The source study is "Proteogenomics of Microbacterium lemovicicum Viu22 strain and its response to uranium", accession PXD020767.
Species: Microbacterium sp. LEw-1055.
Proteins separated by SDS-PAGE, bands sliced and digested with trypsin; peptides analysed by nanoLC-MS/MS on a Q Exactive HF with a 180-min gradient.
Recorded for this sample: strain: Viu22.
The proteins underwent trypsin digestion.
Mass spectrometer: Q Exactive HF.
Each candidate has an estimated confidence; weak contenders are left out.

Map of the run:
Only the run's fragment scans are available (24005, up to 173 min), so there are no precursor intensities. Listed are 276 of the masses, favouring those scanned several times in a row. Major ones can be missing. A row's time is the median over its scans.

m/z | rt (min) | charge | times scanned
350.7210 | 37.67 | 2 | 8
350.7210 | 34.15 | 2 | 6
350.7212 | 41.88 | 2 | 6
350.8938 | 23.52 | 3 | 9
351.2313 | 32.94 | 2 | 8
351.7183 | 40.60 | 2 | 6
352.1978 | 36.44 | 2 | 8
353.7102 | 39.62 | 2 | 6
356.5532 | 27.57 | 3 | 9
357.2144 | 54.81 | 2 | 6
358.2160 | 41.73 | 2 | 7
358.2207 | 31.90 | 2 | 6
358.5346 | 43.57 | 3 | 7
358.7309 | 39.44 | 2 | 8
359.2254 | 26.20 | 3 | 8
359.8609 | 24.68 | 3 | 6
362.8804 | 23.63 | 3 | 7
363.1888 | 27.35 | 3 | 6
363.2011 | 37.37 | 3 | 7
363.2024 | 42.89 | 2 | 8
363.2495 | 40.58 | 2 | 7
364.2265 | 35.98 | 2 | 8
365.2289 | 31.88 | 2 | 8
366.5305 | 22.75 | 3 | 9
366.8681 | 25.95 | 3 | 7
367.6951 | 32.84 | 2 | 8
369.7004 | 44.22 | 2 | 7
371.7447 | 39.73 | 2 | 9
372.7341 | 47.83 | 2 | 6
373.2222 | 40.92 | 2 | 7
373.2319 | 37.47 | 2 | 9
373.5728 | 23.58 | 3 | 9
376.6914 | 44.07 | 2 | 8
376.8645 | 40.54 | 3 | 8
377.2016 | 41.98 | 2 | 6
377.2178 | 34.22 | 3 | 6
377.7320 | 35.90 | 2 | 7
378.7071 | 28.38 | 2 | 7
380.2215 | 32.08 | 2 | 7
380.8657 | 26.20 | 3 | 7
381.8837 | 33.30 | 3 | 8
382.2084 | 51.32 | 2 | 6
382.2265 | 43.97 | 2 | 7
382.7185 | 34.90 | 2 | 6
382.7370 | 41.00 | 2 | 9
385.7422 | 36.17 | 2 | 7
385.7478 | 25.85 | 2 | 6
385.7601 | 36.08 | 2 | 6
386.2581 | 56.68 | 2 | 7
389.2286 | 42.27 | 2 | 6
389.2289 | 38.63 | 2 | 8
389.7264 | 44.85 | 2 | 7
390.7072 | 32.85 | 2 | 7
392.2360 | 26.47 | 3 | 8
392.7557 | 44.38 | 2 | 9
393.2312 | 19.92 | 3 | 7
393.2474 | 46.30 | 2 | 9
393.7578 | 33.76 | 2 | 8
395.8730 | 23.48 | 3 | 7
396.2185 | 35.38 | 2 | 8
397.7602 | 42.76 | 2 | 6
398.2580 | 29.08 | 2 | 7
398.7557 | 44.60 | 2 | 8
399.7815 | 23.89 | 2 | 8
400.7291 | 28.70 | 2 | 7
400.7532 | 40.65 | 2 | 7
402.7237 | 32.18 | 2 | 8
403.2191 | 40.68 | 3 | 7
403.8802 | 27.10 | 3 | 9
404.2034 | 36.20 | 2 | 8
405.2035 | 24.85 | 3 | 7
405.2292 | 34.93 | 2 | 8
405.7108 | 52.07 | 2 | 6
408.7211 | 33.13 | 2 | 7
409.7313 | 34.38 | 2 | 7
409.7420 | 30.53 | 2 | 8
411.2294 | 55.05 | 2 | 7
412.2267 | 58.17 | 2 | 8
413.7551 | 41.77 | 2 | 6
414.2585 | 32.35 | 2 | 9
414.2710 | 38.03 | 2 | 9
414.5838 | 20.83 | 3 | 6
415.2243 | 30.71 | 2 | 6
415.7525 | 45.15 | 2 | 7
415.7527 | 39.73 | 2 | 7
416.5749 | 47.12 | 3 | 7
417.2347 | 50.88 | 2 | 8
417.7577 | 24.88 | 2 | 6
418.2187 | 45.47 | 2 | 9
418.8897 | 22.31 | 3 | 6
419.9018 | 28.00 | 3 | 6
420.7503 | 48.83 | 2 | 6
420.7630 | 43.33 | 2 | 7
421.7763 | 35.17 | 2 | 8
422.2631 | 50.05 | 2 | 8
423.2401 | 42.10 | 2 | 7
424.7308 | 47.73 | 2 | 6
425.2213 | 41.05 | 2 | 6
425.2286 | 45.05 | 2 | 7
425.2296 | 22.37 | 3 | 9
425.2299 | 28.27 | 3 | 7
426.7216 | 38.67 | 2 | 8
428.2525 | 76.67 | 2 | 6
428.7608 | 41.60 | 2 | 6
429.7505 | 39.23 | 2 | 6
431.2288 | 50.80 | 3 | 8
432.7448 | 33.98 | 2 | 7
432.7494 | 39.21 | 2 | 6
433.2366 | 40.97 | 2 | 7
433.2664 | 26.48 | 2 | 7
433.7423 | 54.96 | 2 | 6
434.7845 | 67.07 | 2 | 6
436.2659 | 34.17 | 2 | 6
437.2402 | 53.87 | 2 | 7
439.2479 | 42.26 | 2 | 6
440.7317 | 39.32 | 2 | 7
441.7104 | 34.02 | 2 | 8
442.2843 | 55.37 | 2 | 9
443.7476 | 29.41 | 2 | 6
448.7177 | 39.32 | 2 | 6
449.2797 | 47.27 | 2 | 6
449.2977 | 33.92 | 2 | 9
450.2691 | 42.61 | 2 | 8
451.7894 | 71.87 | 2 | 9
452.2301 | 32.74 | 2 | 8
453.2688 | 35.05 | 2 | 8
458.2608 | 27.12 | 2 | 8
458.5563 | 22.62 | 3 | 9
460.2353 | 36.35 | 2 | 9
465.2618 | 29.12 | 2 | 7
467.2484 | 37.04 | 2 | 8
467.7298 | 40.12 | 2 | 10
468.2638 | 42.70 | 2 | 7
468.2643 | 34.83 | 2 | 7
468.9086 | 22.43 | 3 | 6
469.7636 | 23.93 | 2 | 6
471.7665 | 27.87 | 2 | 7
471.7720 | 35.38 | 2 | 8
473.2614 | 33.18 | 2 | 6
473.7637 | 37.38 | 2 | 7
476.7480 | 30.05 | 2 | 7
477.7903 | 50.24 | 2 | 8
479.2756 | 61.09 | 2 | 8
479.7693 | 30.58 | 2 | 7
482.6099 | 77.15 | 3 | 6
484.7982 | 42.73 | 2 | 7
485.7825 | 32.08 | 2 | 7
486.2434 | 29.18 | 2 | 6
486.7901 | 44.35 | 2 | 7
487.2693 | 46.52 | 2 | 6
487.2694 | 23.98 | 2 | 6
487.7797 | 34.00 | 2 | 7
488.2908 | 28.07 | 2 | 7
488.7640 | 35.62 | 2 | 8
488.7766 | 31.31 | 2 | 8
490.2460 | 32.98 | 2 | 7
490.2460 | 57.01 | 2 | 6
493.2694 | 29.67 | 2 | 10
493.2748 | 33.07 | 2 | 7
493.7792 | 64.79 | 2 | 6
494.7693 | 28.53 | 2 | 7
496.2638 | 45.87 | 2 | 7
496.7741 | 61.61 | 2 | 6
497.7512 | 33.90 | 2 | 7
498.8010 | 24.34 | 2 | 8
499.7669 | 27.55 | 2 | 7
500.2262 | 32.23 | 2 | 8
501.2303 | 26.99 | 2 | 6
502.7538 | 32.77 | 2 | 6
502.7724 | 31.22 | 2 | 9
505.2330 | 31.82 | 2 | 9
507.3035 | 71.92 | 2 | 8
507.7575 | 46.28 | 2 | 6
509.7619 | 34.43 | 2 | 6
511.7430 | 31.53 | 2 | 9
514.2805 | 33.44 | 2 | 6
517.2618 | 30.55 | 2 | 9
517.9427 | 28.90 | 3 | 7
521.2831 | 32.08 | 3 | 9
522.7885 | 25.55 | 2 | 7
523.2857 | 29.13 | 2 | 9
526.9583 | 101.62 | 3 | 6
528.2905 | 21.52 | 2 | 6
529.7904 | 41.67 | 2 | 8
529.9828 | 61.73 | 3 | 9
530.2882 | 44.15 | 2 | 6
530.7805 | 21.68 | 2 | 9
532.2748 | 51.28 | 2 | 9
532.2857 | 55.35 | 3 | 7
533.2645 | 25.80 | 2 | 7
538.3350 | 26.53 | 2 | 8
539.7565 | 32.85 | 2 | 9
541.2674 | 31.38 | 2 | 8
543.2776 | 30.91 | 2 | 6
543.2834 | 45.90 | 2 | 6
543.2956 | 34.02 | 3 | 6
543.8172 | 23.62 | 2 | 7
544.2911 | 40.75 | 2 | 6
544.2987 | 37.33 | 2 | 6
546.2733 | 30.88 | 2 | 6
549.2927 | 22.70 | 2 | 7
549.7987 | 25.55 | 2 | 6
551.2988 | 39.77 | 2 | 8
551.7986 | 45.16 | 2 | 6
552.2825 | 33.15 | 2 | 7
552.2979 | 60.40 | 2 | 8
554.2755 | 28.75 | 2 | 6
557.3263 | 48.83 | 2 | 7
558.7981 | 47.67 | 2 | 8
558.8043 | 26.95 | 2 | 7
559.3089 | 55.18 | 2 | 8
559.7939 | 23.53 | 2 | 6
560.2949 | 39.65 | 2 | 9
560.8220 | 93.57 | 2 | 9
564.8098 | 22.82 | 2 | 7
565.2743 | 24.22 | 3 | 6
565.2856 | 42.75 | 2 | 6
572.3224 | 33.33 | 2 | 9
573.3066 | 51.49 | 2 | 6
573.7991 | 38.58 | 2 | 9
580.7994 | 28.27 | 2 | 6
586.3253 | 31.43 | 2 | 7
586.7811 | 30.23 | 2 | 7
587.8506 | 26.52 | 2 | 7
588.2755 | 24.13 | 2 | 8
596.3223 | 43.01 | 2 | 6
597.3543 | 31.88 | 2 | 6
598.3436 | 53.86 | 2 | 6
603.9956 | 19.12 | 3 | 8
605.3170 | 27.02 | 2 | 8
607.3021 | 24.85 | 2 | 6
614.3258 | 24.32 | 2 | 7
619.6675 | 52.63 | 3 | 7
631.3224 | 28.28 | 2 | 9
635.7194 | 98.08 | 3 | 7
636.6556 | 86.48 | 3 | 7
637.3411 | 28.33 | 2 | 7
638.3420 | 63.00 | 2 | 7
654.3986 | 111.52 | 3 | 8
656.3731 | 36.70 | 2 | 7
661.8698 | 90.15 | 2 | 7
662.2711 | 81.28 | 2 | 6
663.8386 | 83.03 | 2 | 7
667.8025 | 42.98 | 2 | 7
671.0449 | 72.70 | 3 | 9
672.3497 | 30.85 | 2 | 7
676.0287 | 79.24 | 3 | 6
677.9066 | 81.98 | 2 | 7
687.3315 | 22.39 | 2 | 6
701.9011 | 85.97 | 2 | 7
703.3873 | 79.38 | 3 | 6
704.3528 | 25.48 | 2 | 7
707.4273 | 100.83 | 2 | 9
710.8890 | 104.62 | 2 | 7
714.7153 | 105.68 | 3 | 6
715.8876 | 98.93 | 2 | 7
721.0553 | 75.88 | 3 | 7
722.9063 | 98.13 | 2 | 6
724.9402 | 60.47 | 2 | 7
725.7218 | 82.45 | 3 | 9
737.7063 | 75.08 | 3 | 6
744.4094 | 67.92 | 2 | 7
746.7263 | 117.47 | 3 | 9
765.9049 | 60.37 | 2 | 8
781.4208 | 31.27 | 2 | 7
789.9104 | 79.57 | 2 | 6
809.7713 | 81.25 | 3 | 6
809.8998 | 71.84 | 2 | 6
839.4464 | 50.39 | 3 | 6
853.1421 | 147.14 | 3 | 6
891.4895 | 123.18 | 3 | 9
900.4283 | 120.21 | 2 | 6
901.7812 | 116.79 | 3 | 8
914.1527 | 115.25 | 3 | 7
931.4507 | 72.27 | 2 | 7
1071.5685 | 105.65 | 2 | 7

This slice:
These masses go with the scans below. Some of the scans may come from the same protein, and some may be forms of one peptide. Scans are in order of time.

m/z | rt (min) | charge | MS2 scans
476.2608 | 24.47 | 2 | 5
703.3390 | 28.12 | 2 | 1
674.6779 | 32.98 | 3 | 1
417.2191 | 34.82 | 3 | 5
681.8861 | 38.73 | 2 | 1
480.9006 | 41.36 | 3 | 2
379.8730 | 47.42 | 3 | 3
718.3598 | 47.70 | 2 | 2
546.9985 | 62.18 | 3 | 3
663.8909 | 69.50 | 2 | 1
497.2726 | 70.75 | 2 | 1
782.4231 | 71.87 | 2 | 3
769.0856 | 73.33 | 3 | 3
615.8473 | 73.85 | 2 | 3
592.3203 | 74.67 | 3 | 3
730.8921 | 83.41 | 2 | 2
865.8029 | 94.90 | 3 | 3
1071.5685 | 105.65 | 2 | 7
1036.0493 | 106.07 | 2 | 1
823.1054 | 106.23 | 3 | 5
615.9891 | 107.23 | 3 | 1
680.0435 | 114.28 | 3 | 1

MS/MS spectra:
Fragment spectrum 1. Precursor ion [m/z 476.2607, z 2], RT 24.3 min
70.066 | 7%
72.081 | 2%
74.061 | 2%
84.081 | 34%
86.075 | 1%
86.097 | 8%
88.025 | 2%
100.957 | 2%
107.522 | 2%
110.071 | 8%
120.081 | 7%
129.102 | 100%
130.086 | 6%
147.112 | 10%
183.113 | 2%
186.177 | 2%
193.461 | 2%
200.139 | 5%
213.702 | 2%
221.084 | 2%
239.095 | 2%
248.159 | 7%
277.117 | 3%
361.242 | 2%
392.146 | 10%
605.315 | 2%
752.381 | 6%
Peptide: AKFEDLTK
Posterior probability: 0.99
Protein: Chaperone protein DnaK (dnaK, A0A147F7I9, Microbacterium testaceum)
What each peak is:
- immonium T, 74.06
- immonium K-NH3, 84.08
- immonium L/I, 86.10
- immonium F, 120.08
- y1-H2O, 129.10
- y1-NH3, 130.09
- y1, 147.11
- b2-NH3, 183.11
- b2, 200.14
- y2, 248.16
- y3, 361.24
- int. FED, 392.15
- y5, 605.32
- y6, 752.38

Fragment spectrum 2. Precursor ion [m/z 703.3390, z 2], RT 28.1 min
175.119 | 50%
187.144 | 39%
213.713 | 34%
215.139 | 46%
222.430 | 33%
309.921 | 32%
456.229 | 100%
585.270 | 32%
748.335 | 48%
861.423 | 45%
Peptide: LTGSADLYEHSGR
Posterior probability: 0.90
Close rivals: ITGSADLYEHSGR [0.10]
Mass alone cannot separate the I and L versions.
Protein: Glycogen operon protein GlgX homolog (glgX_1, A0A4Y3QN28, Microbacterium testaceum)
What each peak is, assuming the first:
- y1, 175.12
- a2, 187.14
- b2, 215.14
- y4, 456.23
- y5, 585.27
- y6, 748.34
- y7, 861.42

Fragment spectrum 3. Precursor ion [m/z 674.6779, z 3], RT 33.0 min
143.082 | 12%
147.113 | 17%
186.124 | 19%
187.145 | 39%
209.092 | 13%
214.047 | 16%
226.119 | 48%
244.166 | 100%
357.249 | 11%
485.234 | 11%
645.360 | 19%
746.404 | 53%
Peptide: DKGTGKEQSMTITGGSSLPK
Posterior probability: 0.90
Protein: Chaperone protein DnaK (dnaK, A0A147F7I9, Microbacterium testaceum)
What each peak is:
- y1, 147.11
- int. KG, 186.12
- b2-H2O, 226.12
- y2, 244.17
- y3, 357.25
- y7, 645.36
- y8, 746.40

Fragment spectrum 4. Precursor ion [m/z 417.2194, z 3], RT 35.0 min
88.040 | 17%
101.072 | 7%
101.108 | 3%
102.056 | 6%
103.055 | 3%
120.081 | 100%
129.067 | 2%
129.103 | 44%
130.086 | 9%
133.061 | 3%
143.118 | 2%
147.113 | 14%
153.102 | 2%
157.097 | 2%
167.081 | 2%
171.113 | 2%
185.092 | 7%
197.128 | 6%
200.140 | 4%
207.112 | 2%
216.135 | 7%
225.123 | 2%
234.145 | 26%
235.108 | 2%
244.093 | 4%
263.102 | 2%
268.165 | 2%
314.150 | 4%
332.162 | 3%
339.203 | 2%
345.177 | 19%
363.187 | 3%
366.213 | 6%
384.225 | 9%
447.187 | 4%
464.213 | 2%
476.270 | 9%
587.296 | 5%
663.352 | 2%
Peptide: KAPSFDQLESK
Posterior probability: 0.99
Protein: ATP synthase subunit beta (atpD, A0A4Y3QHD2, Microbacterium testaceum)
What each peak is:
- immonium D, 88.04
- immonium Q, 101.07
- a1, 101.11
- immonium E, 102.06
- immonium F, 120.08
- y1-H2O, 129.10
- y1-NH3, 130.09
- y1, 147.11
- int. PS-CO, 157.10
- int. PS-H2O, 167.08
- int. PS, 185.09
- b2, 200.14
- int. SF-CO, 207.11
- y2-H2O, 216.14
- y2, 234.15
- int. SF, 235.11
- int. DQ, 244.09
- int. FD, 263.10
- int. PSF-H2O, 314.15
- int. PSF, 332.16
- y3-H2O, 345.18
- y3, 363.19
- b4-H2O, 366.21
- b4, 384.23
- int. PSFD, 447.19
- y4, 476.27

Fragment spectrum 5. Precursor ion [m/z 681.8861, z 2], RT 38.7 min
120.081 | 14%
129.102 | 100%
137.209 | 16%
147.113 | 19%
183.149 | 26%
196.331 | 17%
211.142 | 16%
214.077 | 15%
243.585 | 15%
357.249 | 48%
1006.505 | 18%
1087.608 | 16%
Peptide: KFTGVEGSTVPIK
Posterior probability: 0.45
Close rivals: KFTGVEGSTVPLK [0.45]
Mass alone cannot separate the I and L versions.
Protein: ATP synthase subunit beta (atpD, A0A4Y3QHD2, Microbacterium testaceum)
What each peak is, assuming the first:
- immonium F, 120.08
- y1-H2O, 129.10
- y1, 147.11
- y3, 357.25
- b10, 1006.51
- y11, 1087.61

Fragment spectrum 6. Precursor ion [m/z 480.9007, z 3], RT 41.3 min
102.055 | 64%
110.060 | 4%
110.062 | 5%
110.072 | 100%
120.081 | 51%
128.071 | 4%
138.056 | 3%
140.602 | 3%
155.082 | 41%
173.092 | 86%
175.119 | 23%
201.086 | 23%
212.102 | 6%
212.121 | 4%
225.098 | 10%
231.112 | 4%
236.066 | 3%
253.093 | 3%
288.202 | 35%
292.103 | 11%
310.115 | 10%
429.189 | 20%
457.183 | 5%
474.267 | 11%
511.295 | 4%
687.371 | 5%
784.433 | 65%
Peptide: AEFGDHPNVGEIR
Posterior probability: 0.99
What each peak is:
- immonium E, 102.06
- immonium H, 110.07
- immonium F, 120.08
- a2, 173.09
- y1, 175.12
- b2, 201.09
- int. PN, 212.10
- int. DH-CO, 225.10
- int. DH, 253.09
- y2, 288.20
- int. GDH, 310.12
- int. FGDH, 457.18
- y4, 474.27
- y6, 687.37
- y7, 784.43

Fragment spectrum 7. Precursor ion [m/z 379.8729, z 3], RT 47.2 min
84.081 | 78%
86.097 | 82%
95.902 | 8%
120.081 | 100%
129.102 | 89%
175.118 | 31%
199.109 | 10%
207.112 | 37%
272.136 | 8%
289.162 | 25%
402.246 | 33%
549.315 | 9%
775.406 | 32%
Peptide: SFKPEFLNR
Posterior probability: 0.99
What each peak is:
- immonium K-NH3, 84.08
- immonium L/I, 86.10
- immonium F, 120.08
- y1, 175.12
- a2, 207.11
- y2-NH3, 272.14
- y2, 289.16
- y3, 402.25
- y4, 549.32
- y6, 775.41

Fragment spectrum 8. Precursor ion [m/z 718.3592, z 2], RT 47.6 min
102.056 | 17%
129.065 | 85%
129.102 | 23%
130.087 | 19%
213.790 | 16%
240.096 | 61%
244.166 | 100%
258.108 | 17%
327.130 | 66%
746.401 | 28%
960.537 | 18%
Peptide: EQSMTITGGSSLPK
Posterior probability: 0.90
Protein: Chaperone protein DnaK (dnaK, A0A147F7I9, Microbacterium testaceum)
What each peak is:
- a1, 102.06
- y1-H2O, 129.10
- y1-NH3, 130.09
- b2-H2O, 240.10
- y2, 244.17
- b2, 258.11
- b3-H2O, 327.13
- y8, 746.40
- y10, 960.54

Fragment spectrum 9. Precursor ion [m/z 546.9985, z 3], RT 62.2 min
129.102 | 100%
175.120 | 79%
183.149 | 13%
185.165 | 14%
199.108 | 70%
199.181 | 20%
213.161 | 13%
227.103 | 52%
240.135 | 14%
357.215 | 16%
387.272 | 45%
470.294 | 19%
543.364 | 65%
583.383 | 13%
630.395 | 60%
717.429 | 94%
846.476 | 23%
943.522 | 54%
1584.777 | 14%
Peptide: ILKEVLPESSGVIVR
Posterior probability: 0.99
Protein: Ribonuclease E (NS220_00840, A0A147F1D5, Microbacterium testaceum)
What each peak is:
- y1, 175.12
- int. VL-CO, 185.17
- int. PE-CO, 199.11
- a2, 199.18
- int. VL, 213.16
- int. PE, 227.10
- int. KEV, 357.22
- y3, 387.27
- y5, 543.36
- b5, 583.38
- y6, 630.40
- y7, 717.43
- y8, 846.48
- y9, 943.52

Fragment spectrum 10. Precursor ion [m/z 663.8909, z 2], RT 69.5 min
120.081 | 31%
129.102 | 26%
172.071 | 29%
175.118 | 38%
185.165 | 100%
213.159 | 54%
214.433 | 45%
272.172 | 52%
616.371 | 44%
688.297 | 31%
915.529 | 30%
Peptide: LVAQLADAGLVTR
Posterior probability: 0.90
What each peak is:
- y1, 175.12
- a2, 185.17
- b2, 213.16
- y6, 616.37
- y9, 915.53

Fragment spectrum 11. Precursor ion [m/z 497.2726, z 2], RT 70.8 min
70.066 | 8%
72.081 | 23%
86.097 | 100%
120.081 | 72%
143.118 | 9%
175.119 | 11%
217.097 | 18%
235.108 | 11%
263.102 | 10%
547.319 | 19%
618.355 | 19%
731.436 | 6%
Peptide: FDLASTLAR
Posterior probability: 0.99
Protein: Glycogen operon protein GlgX homolog (glgX_1, A0A4Y3QN28, Microbacterium testaceum)
What each peak is:
- immonium L/I, 86.10
- immonium F, 120.08
- y1, 175.12
- a2, 235.11
- b2, 263.10
- y5, 547.32
- y6, 618.36
- y7, 731.44

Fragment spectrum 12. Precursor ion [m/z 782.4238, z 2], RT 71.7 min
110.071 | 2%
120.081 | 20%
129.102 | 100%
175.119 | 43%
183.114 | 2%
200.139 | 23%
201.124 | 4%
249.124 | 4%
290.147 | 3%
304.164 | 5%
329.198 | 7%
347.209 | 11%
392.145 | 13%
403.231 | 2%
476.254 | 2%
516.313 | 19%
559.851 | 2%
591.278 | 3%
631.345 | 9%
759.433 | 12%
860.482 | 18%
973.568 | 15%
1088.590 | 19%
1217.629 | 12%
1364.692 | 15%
Compared with scan 1, the neutral mass is about 612.33 Da heavier. Shared peaks include that scan's b2. Moved by the same mass: that scan's y1 to 759.43 (y6 here), y2 to 860.48 (y7 here), y3 to 973.57 (y8 here), y5 to 1217.63 (y10 here), y6 to 1364.69 (y11 here).
Peptide: AKFEDLTKDLLDR
Posterior probability: 0.99
Protein: Chaperone protein DnaK (dnaK, A0A147F7I9, Microbacterium testaceum)
What each peak is:
- immonium F, 120.08
- y1, 175.12
- b2-NH3, 183.11
- b2, 200.14
- y2, 290.15
- b3-H2O, 329.20
- b3, 347.21
- int. FED, 392.15
- y3, 403.23
- b4, 476.25
- y4, 516.31
- b5, 591.28
- y5, 631.35
- y6, 759.43
- y7, 860.48
- y8, 973.57
- y9, 1088.59
- y10, 1217.63
- y11, 1364.69

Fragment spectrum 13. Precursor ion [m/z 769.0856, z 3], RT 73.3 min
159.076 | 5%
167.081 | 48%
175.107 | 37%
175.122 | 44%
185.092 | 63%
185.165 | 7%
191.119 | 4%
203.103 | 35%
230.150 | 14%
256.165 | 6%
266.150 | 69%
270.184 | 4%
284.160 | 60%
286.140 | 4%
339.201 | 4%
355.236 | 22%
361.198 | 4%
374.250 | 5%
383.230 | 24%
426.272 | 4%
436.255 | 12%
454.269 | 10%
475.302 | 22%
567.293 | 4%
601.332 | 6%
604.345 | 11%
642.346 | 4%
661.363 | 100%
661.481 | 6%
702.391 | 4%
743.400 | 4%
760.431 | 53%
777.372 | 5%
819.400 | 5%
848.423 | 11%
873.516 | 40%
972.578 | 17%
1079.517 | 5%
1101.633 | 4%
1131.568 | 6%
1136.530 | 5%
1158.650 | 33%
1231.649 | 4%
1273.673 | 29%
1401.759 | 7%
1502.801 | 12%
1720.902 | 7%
Peptide: TTPSVVAFTKDGEVLVGETAKR
Posterior probability: 0.99
Protein: Chaperone protein DnaK (dnaK, A0A147F7I9, Microbacterium testaceum)
What each peak is:
- a2, 175.11
- b2-H2O, 185.09
- b2, 203.10
- int. TK, 230.15
- int. PSV-H2O, 266.15
- int. PSV, 284.16
- int. TPS, 286.14
- y3, 374.25
- int. PSVV, 383.23
- int. PSVVA, 454.27
- y4, 475.30
- int. PSVVAF, 601.33
- y5, 604.35
- y6, 661.36
- y7-NH3, 743.40
- y7, 760.43
- y8, 873.52
- y9, 972.58
- y10, 1101.63
- y11, 1158.65
- y12, 1273.67
- y13, 1401.76
- y14, 1502.80
- y16, 1720.90

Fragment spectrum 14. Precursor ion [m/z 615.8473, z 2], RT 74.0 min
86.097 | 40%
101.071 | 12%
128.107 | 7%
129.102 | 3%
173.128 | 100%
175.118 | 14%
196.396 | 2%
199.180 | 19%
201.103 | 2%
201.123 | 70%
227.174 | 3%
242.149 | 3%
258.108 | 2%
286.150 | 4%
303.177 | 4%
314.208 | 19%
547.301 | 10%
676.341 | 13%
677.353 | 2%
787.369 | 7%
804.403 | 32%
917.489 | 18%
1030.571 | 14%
Peptide: TVLIQEMIQR
Posterior probability: 0.99
Protein: ATP synthase subunit beta (atpD, A0A4Y3QHD2, Microbacterium testaceum)
What each peak is:
- immonium L/I, 86.10
- immonium Q, 101.07
- a2, 173.13
- y1, 175.12
- int. LI-CO, 199.18
- b2, 201.12
- int. LI, 227.17
- int. IQ, 242.15
- int. QE, 258.11
- y2-NH3, 286.15
- y2, 303.18
- b3, 314.21
- y4, 547.30
- y5, 676.34
- y6-NH3, 787.37
- y6, 804.40
- y7, 917.49
- y8, 1030.57

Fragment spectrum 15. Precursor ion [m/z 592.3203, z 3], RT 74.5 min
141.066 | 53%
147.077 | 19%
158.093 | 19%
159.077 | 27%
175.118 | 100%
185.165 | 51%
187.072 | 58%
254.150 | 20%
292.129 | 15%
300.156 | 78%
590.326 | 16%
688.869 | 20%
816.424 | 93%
Peptide: ADIVGSFLRPEAVSSAR
Posterior probability: 0.90
What each peak is:
- y1-NH3, 158.09
- a2, 159.08
- y1, 175.12
- b2, 187.07
- int. GSF, 292.13
- b3, 300.16
- y6, 590.33
- y13(2+), 688.87
- y8, 816.42

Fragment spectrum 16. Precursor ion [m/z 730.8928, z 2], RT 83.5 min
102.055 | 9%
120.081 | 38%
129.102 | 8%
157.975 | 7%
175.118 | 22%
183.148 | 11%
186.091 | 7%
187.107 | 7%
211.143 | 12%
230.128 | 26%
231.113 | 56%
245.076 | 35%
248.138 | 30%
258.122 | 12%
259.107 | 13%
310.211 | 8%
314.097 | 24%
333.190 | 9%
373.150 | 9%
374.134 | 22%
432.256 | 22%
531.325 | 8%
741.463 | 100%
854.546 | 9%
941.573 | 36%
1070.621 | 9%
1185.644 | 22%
Peptide: QFDESLPLVVTGR
Posterior probability: 0.99
What each peak is:
- immonium E, 102.06
- immonium F, 120.08
- y1, 175.12
- int. LP-CO, 183.15
- int. LP, 211.14
- int. DE, 245.08
- a2, 248.14
- b2-H2O, 258.12
- b2-NH3, 259.11
- int. PLV, 310.21
- y3, 333.19
- b3-H2O, 373.15
- b3-NH3, 374.13
- y4, 432.26
- y5, 531.33
- y7, 741.46
- y8, 854.55
- y9, 941.57
- y10, 1070.62
- y11, 1185.64

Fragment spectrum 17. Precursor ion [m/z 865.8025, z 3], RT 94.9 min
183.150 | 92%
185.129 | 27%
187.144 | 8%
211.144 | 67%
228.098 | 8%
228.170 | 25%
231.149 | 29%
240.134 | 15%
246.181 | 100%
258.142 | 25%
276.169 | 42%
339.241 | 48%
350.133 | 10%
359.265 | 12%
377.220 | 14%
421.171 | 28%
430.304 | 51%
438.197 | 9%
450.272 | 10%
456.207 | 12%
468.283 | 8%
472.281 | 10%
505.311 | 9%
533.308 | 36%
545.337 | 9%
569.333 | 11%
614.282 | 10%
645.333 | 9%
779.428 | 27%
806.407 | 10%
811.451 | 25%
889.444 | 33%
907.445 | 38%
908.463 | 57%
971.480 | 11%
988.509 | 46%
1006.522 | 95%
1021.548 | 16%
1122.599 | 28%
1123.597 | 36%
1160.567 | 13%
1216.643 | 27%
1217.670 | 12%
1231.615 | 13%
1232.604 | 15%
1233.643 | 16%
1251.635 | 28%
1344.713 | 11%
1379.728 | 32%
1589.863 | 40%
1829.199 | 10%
Peptide: KFTGVEGSTVPIKETIESFDAIVK
Posterior probability: 0.99
Protein: ATP synthase subunit beta (atpD, A0A4Y3QHD2, Microbacterium testaceum)
What each peak is:
- int. PI-CO, 183.15
- int. AI, 185.13
- int. PI, 211.14
- y2-H2O, 228.17
- int. KE-H2O, 240.13
- y2, 246.18
- int. KE, 258.14
- b2, 276.17
- int. SFD, 350.13
- y3, 359.27
- b3, 377.22
- int. SFDA, 421.17
- y4, 430.30
- int. PIKE, 468.28
- a5, 505.31
- b5, 533.31
- y5, 545.34
- b6-NH3, 645.33
- y7, 779.43
- b8, 806.41
- b9-H2O, 889.44
- b9, 907.45
- y8, 908.46
- b10-H2O, 988.51
- b10, 1006.52
- y9, 1021.55
- y10, 1122.60
- y10 13C, 1123.60
- b12, 1216.64
- y11-H2O, 1233.64
- y11, 1251.64
- y12, 1379.73
- y14, 1589.86

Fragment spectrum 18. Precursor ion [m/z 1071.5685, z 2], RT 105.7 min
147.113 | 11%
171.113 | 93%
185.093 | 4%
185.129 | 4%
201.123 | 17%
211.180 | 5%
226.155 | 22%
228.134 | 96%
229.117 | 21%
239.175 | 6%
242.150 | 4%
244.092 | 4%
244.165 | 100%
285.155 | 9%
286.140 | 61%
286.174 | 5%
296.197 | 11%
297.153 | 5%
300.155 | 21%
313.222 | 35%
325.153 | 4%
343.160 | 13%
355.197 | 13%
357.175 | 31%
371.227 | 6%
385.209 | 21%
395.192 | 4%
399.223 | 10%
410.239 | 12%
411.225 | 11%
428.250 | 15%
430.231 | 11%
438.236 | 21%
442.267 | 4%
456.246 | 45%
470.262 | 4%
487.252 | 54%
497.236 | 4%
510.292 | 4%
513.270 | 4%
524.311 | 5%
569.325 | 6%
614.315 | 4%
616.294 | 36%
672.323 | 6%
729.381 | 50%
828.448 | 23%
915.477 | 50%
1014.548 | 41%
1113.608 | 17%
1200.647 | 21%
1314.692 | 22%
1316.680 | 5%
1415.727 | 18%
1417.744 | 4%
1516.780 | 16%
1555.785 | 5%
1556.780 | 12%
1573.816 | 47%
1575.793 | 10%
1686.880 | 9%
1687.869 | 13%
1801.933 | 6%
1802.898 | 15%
Peptide: AVGIDLGTTNSVVSVLEGGEPK
Posterior probability: 0.99
Protein: Chaperone protein DnaK (dnaK, A0A147F7I9, Microbacterium testaceum)
What each peak is:
- y1, 147.11
- b2, 171.11
- int. ID-CO, 201.12
- y2-H2O, 226.16
- b3, 228.13
- int. ID, 229.12
- int. EGG, 244.09
- y2, 244.17
- int. GID, 286.14
- int. SVV, 286.17
- int. LEG, 300.16
- y3-H2O, 355.20
- int. LEGG, 357.18
- int. VGID, 385.21
- int. GIDL, 399.22
- a5, 428.25
- y4, 430.23
- b5-H2O, 438.24
- b5, 456.25
- y5, 487.25
- b6, 569.33
- y6, 616.29
- y7, 729.38
- b9, 828.45
- y9, 915.48
- y10, 1014.55
- y11, 1113.61
- y12, 1200.65
- b14, 1314.69
- y14, 1415.73
- y15, 1516.78
- y16-H2O, 1555.79
- y16-NH3, 1556.78
- y16, 1573.82
- y17, 1686.88
- y18, 1801.93

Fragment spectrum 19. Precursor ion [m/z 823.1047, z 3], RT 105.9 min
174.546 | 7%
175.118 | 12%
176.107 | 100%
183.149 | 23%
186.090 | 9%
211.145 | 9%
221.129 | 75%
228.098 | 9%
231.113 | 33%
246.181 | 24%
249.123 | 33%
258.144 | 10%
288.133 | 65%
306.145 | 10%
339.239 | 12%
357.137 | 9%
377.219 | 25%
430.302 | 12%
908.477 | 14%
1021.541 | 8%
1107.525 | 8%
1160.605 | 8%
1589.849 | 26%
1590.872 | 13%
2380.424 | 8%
Compared with scan 17, this peptide measures about 128.09 Da lighter. Shared peaks include scan 17's y2, y4, y8, y9 and y14. Shifted by that mass: scan 17's b3 to 249.12 (b2 here).
Peptide: FTGVEGSTVPIKETIESFDAIVK
Posterior probability: 0.90
Protein: ATP synthase subunit beta (atpD, A0A4Y3QHD2, Microbacterium testaceum)
What each peak is:
- int. PI-CO, 183.15
- int. PI, 211.15
- a2, 221.13
- b2-H2O, 231.11
- y2, 246.18
- b2, 249.12
- int. KE, 258.14
- b3-H2O, 288.13
- b3, 306.15
- int. PIK, 339.24
- y4, 430.30
- y8, 908.48
- y9, 1021.54
- y22(2+), 1160.61
- y14, 1589.85

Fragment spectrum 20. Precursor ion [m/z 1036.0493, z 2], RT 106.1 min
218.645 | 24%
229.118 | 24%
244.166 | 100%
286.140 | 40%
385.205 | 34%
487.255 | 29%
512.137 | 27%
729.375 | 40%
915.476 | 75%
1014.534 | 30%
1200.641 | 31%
Compared with scan 18, the neutral mass is about 71.04 Da lighter. Recurring here: that scan's y2, y5, y7, y9, y10 and y12. Shifted by that mass: scan 18's b5 to 385.21 (b4 here).
Peptide: VGIDLGTTNSVVSVLEGGEPK
Posterior probability: 0.90
Protein: Chaperone protein DnaK (dnaK, A0A147F7I9, Microbacterium testaceum)
What each peak is:
- int. ID, 229.12
- y2, 244.17
- int. GID, 286.14
- b4, 385.21
- y5, 487.26
- y7, 729.38
- y9, 915.48
- y10, 1014.53
- y12, 1200.64

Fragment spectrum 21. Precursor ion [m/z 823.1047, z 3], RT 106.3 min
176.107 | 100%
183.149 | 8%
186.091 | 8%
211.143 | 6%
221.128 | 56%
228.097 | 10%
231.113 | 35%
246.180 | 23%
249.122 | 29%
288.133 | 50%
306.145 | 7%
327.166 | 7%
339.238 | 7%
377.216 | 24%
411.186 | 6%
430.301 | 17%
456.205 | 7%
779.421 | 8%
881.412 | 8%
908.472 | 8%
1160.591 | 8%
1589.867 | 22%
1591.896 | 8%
The same precursor as scan 19 and at about the same time. Recurring here: scan 19's b2, b3, y2, y4, y8, y14 and y22(2+).
Peptide: FTGVEGSTVPIKETIESFDAIVK
Posterior probability: 0.90
Protein: ATP synthase subunit beta (atpD, A0A4Y3QHD2, Microbacterium testaceum)
What each peak is:
- int. PI-CO, 183.15
- int. PI, 211.14
- a2, 221.13
- b2-H2O, 231.11
- y2, 246.18
- b2, 249.12
- b3-H2O, 288.13
- b3, 306.15
- int. PIK, 339.24
- y4, 430.30
- y7, 779.42
- y8, 908.47
- y22(2+), 1160.59
- y14, 1589.87

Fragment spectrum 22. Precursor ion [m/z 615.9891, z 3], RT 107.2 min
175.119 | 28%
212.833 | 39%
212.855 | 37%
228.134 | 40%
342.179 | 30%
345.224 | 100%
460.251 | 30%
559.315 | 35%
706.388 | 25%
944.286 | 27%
Peptide: VQNVLPSMEAAFVDIGR
Posterior probability: 0.90
Protein: Ribonuclease E (NS220_00840, A0A147F1D5, Microbacterium testaceum)
What each peak is:
- y1, 175.12
- b2, 228.13
- b3, 342.18
- y3, 345.22
- y4, 460.25
- y5, 559.32
- y6, 706.39

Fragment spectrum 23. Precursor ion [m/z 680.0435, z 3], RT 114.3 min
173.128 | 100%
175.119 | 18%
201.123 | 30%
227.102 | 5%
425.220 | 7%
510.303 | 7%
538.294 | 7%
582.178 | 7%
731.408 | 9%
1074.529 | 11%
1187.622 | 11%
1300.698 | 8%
Peptide: TVILSSHLIDEVSNLLER
Posterior probability: 0.90
What each peak is:
- a2, 173.13
- y1, 175.12
- b2, 201.12
- y6, 731.41
- y9, 1074.53
- y10, 1187.62
- y11, 1300.70

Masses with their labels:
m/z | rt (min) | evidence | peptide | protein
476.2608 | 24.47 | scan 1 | AKFEDLTK | dnaK
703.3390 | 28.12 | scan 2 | LTGSADLYEHSGR | Glycogen operon protein GlgX homolog (A0A4Y3QN28)
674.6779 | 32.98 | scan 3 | DKGTGKEQSMTITGGSSLPK | dnaK
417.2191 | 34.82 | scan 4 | KAPSFDQLESK | atpD
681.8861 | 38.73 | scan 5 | KFTGVEGSTVPIK (I or L uncertain) | atpD
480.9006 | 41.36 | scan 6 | AEFGDHPNVGEIR | -
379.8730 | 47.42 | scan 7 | SFKPEFLNR | -
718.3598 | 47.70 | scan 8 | EQSMTITGGSSLPK | dnaK
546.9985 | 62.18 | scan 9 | ILKEVLPESSGVIVR | Ribonuclease E (A0A147F1D5)
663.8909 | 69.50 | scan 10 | LVAQLADAGLVTR | -
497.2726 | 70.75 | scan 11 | FDLASTLAR | Glycogen operon protein GlgX homolog (A0A4Y3QN28)
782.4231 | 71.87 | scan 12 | AKFEDLTKDLLDR | dnaK
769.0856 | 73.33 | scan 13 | TTPSVVAFTKDGEVLVGETAKR | dnaK
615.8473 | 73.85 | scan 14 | TVLIQEMIQR | atpD
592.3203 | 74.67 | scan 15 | ADIVGSFLRPEAVSSAR | -
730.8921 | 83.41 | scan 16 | QFDESLPLVVTGR | -
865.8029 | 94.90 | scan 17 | KFTGVEGSTVPIKETIESFDAIVK | atpD
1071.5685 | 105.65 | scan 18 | AVGIDLGTTNSVVSVLEGGEPK | dnaK
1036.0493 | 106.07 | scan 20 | VGIDLGTTNSVVSVLEGGEPK | dnaK
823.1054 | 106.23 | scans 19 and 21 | FTGVEGSTVPIKETIESFDAIVK | atpD
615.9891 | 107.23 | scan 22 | VQNVLPSMEAAFVDIGR | Ribonuclease E (A0A147F1D5)
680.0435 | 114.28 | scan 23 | TVILSSHLIDEVSNLLER | -

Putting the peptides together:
- Scans 1, 3, 8, 12, 13, 18 and 20: 7 peptides of Chaperone protein DnaK (dnaK, A0A147F7I9, Microbacterium testaceum). These scans cover residues 4-25, 35-56, 279-291 and 466-485 of its 623 residues.
- Scans 2 and 11: 2 peptides of Glycogen operon protein GlgX homolog (glgX_1, A0A4Y3QN28, Microbacterium testaceum). These scans cover residues 346-354 and 430-442 of its 740 residues.
- Scans 4, 5, 14, 17, 19 and 21: 5 peptides of ATP synthase subunit beta (atpD, A0A4Y3QHD2, Microbacterium testaceum). These scans cover residues 129-139, 173-182 and 427-450 of its 482 residues.
- Scans 9 and 22: 2 peptides of Ribonuclease E (NS220_00840, A0A147F1D5, Microbacterium testaceum). These scans cover residues 290-306 and 394-408 of its 828 residues.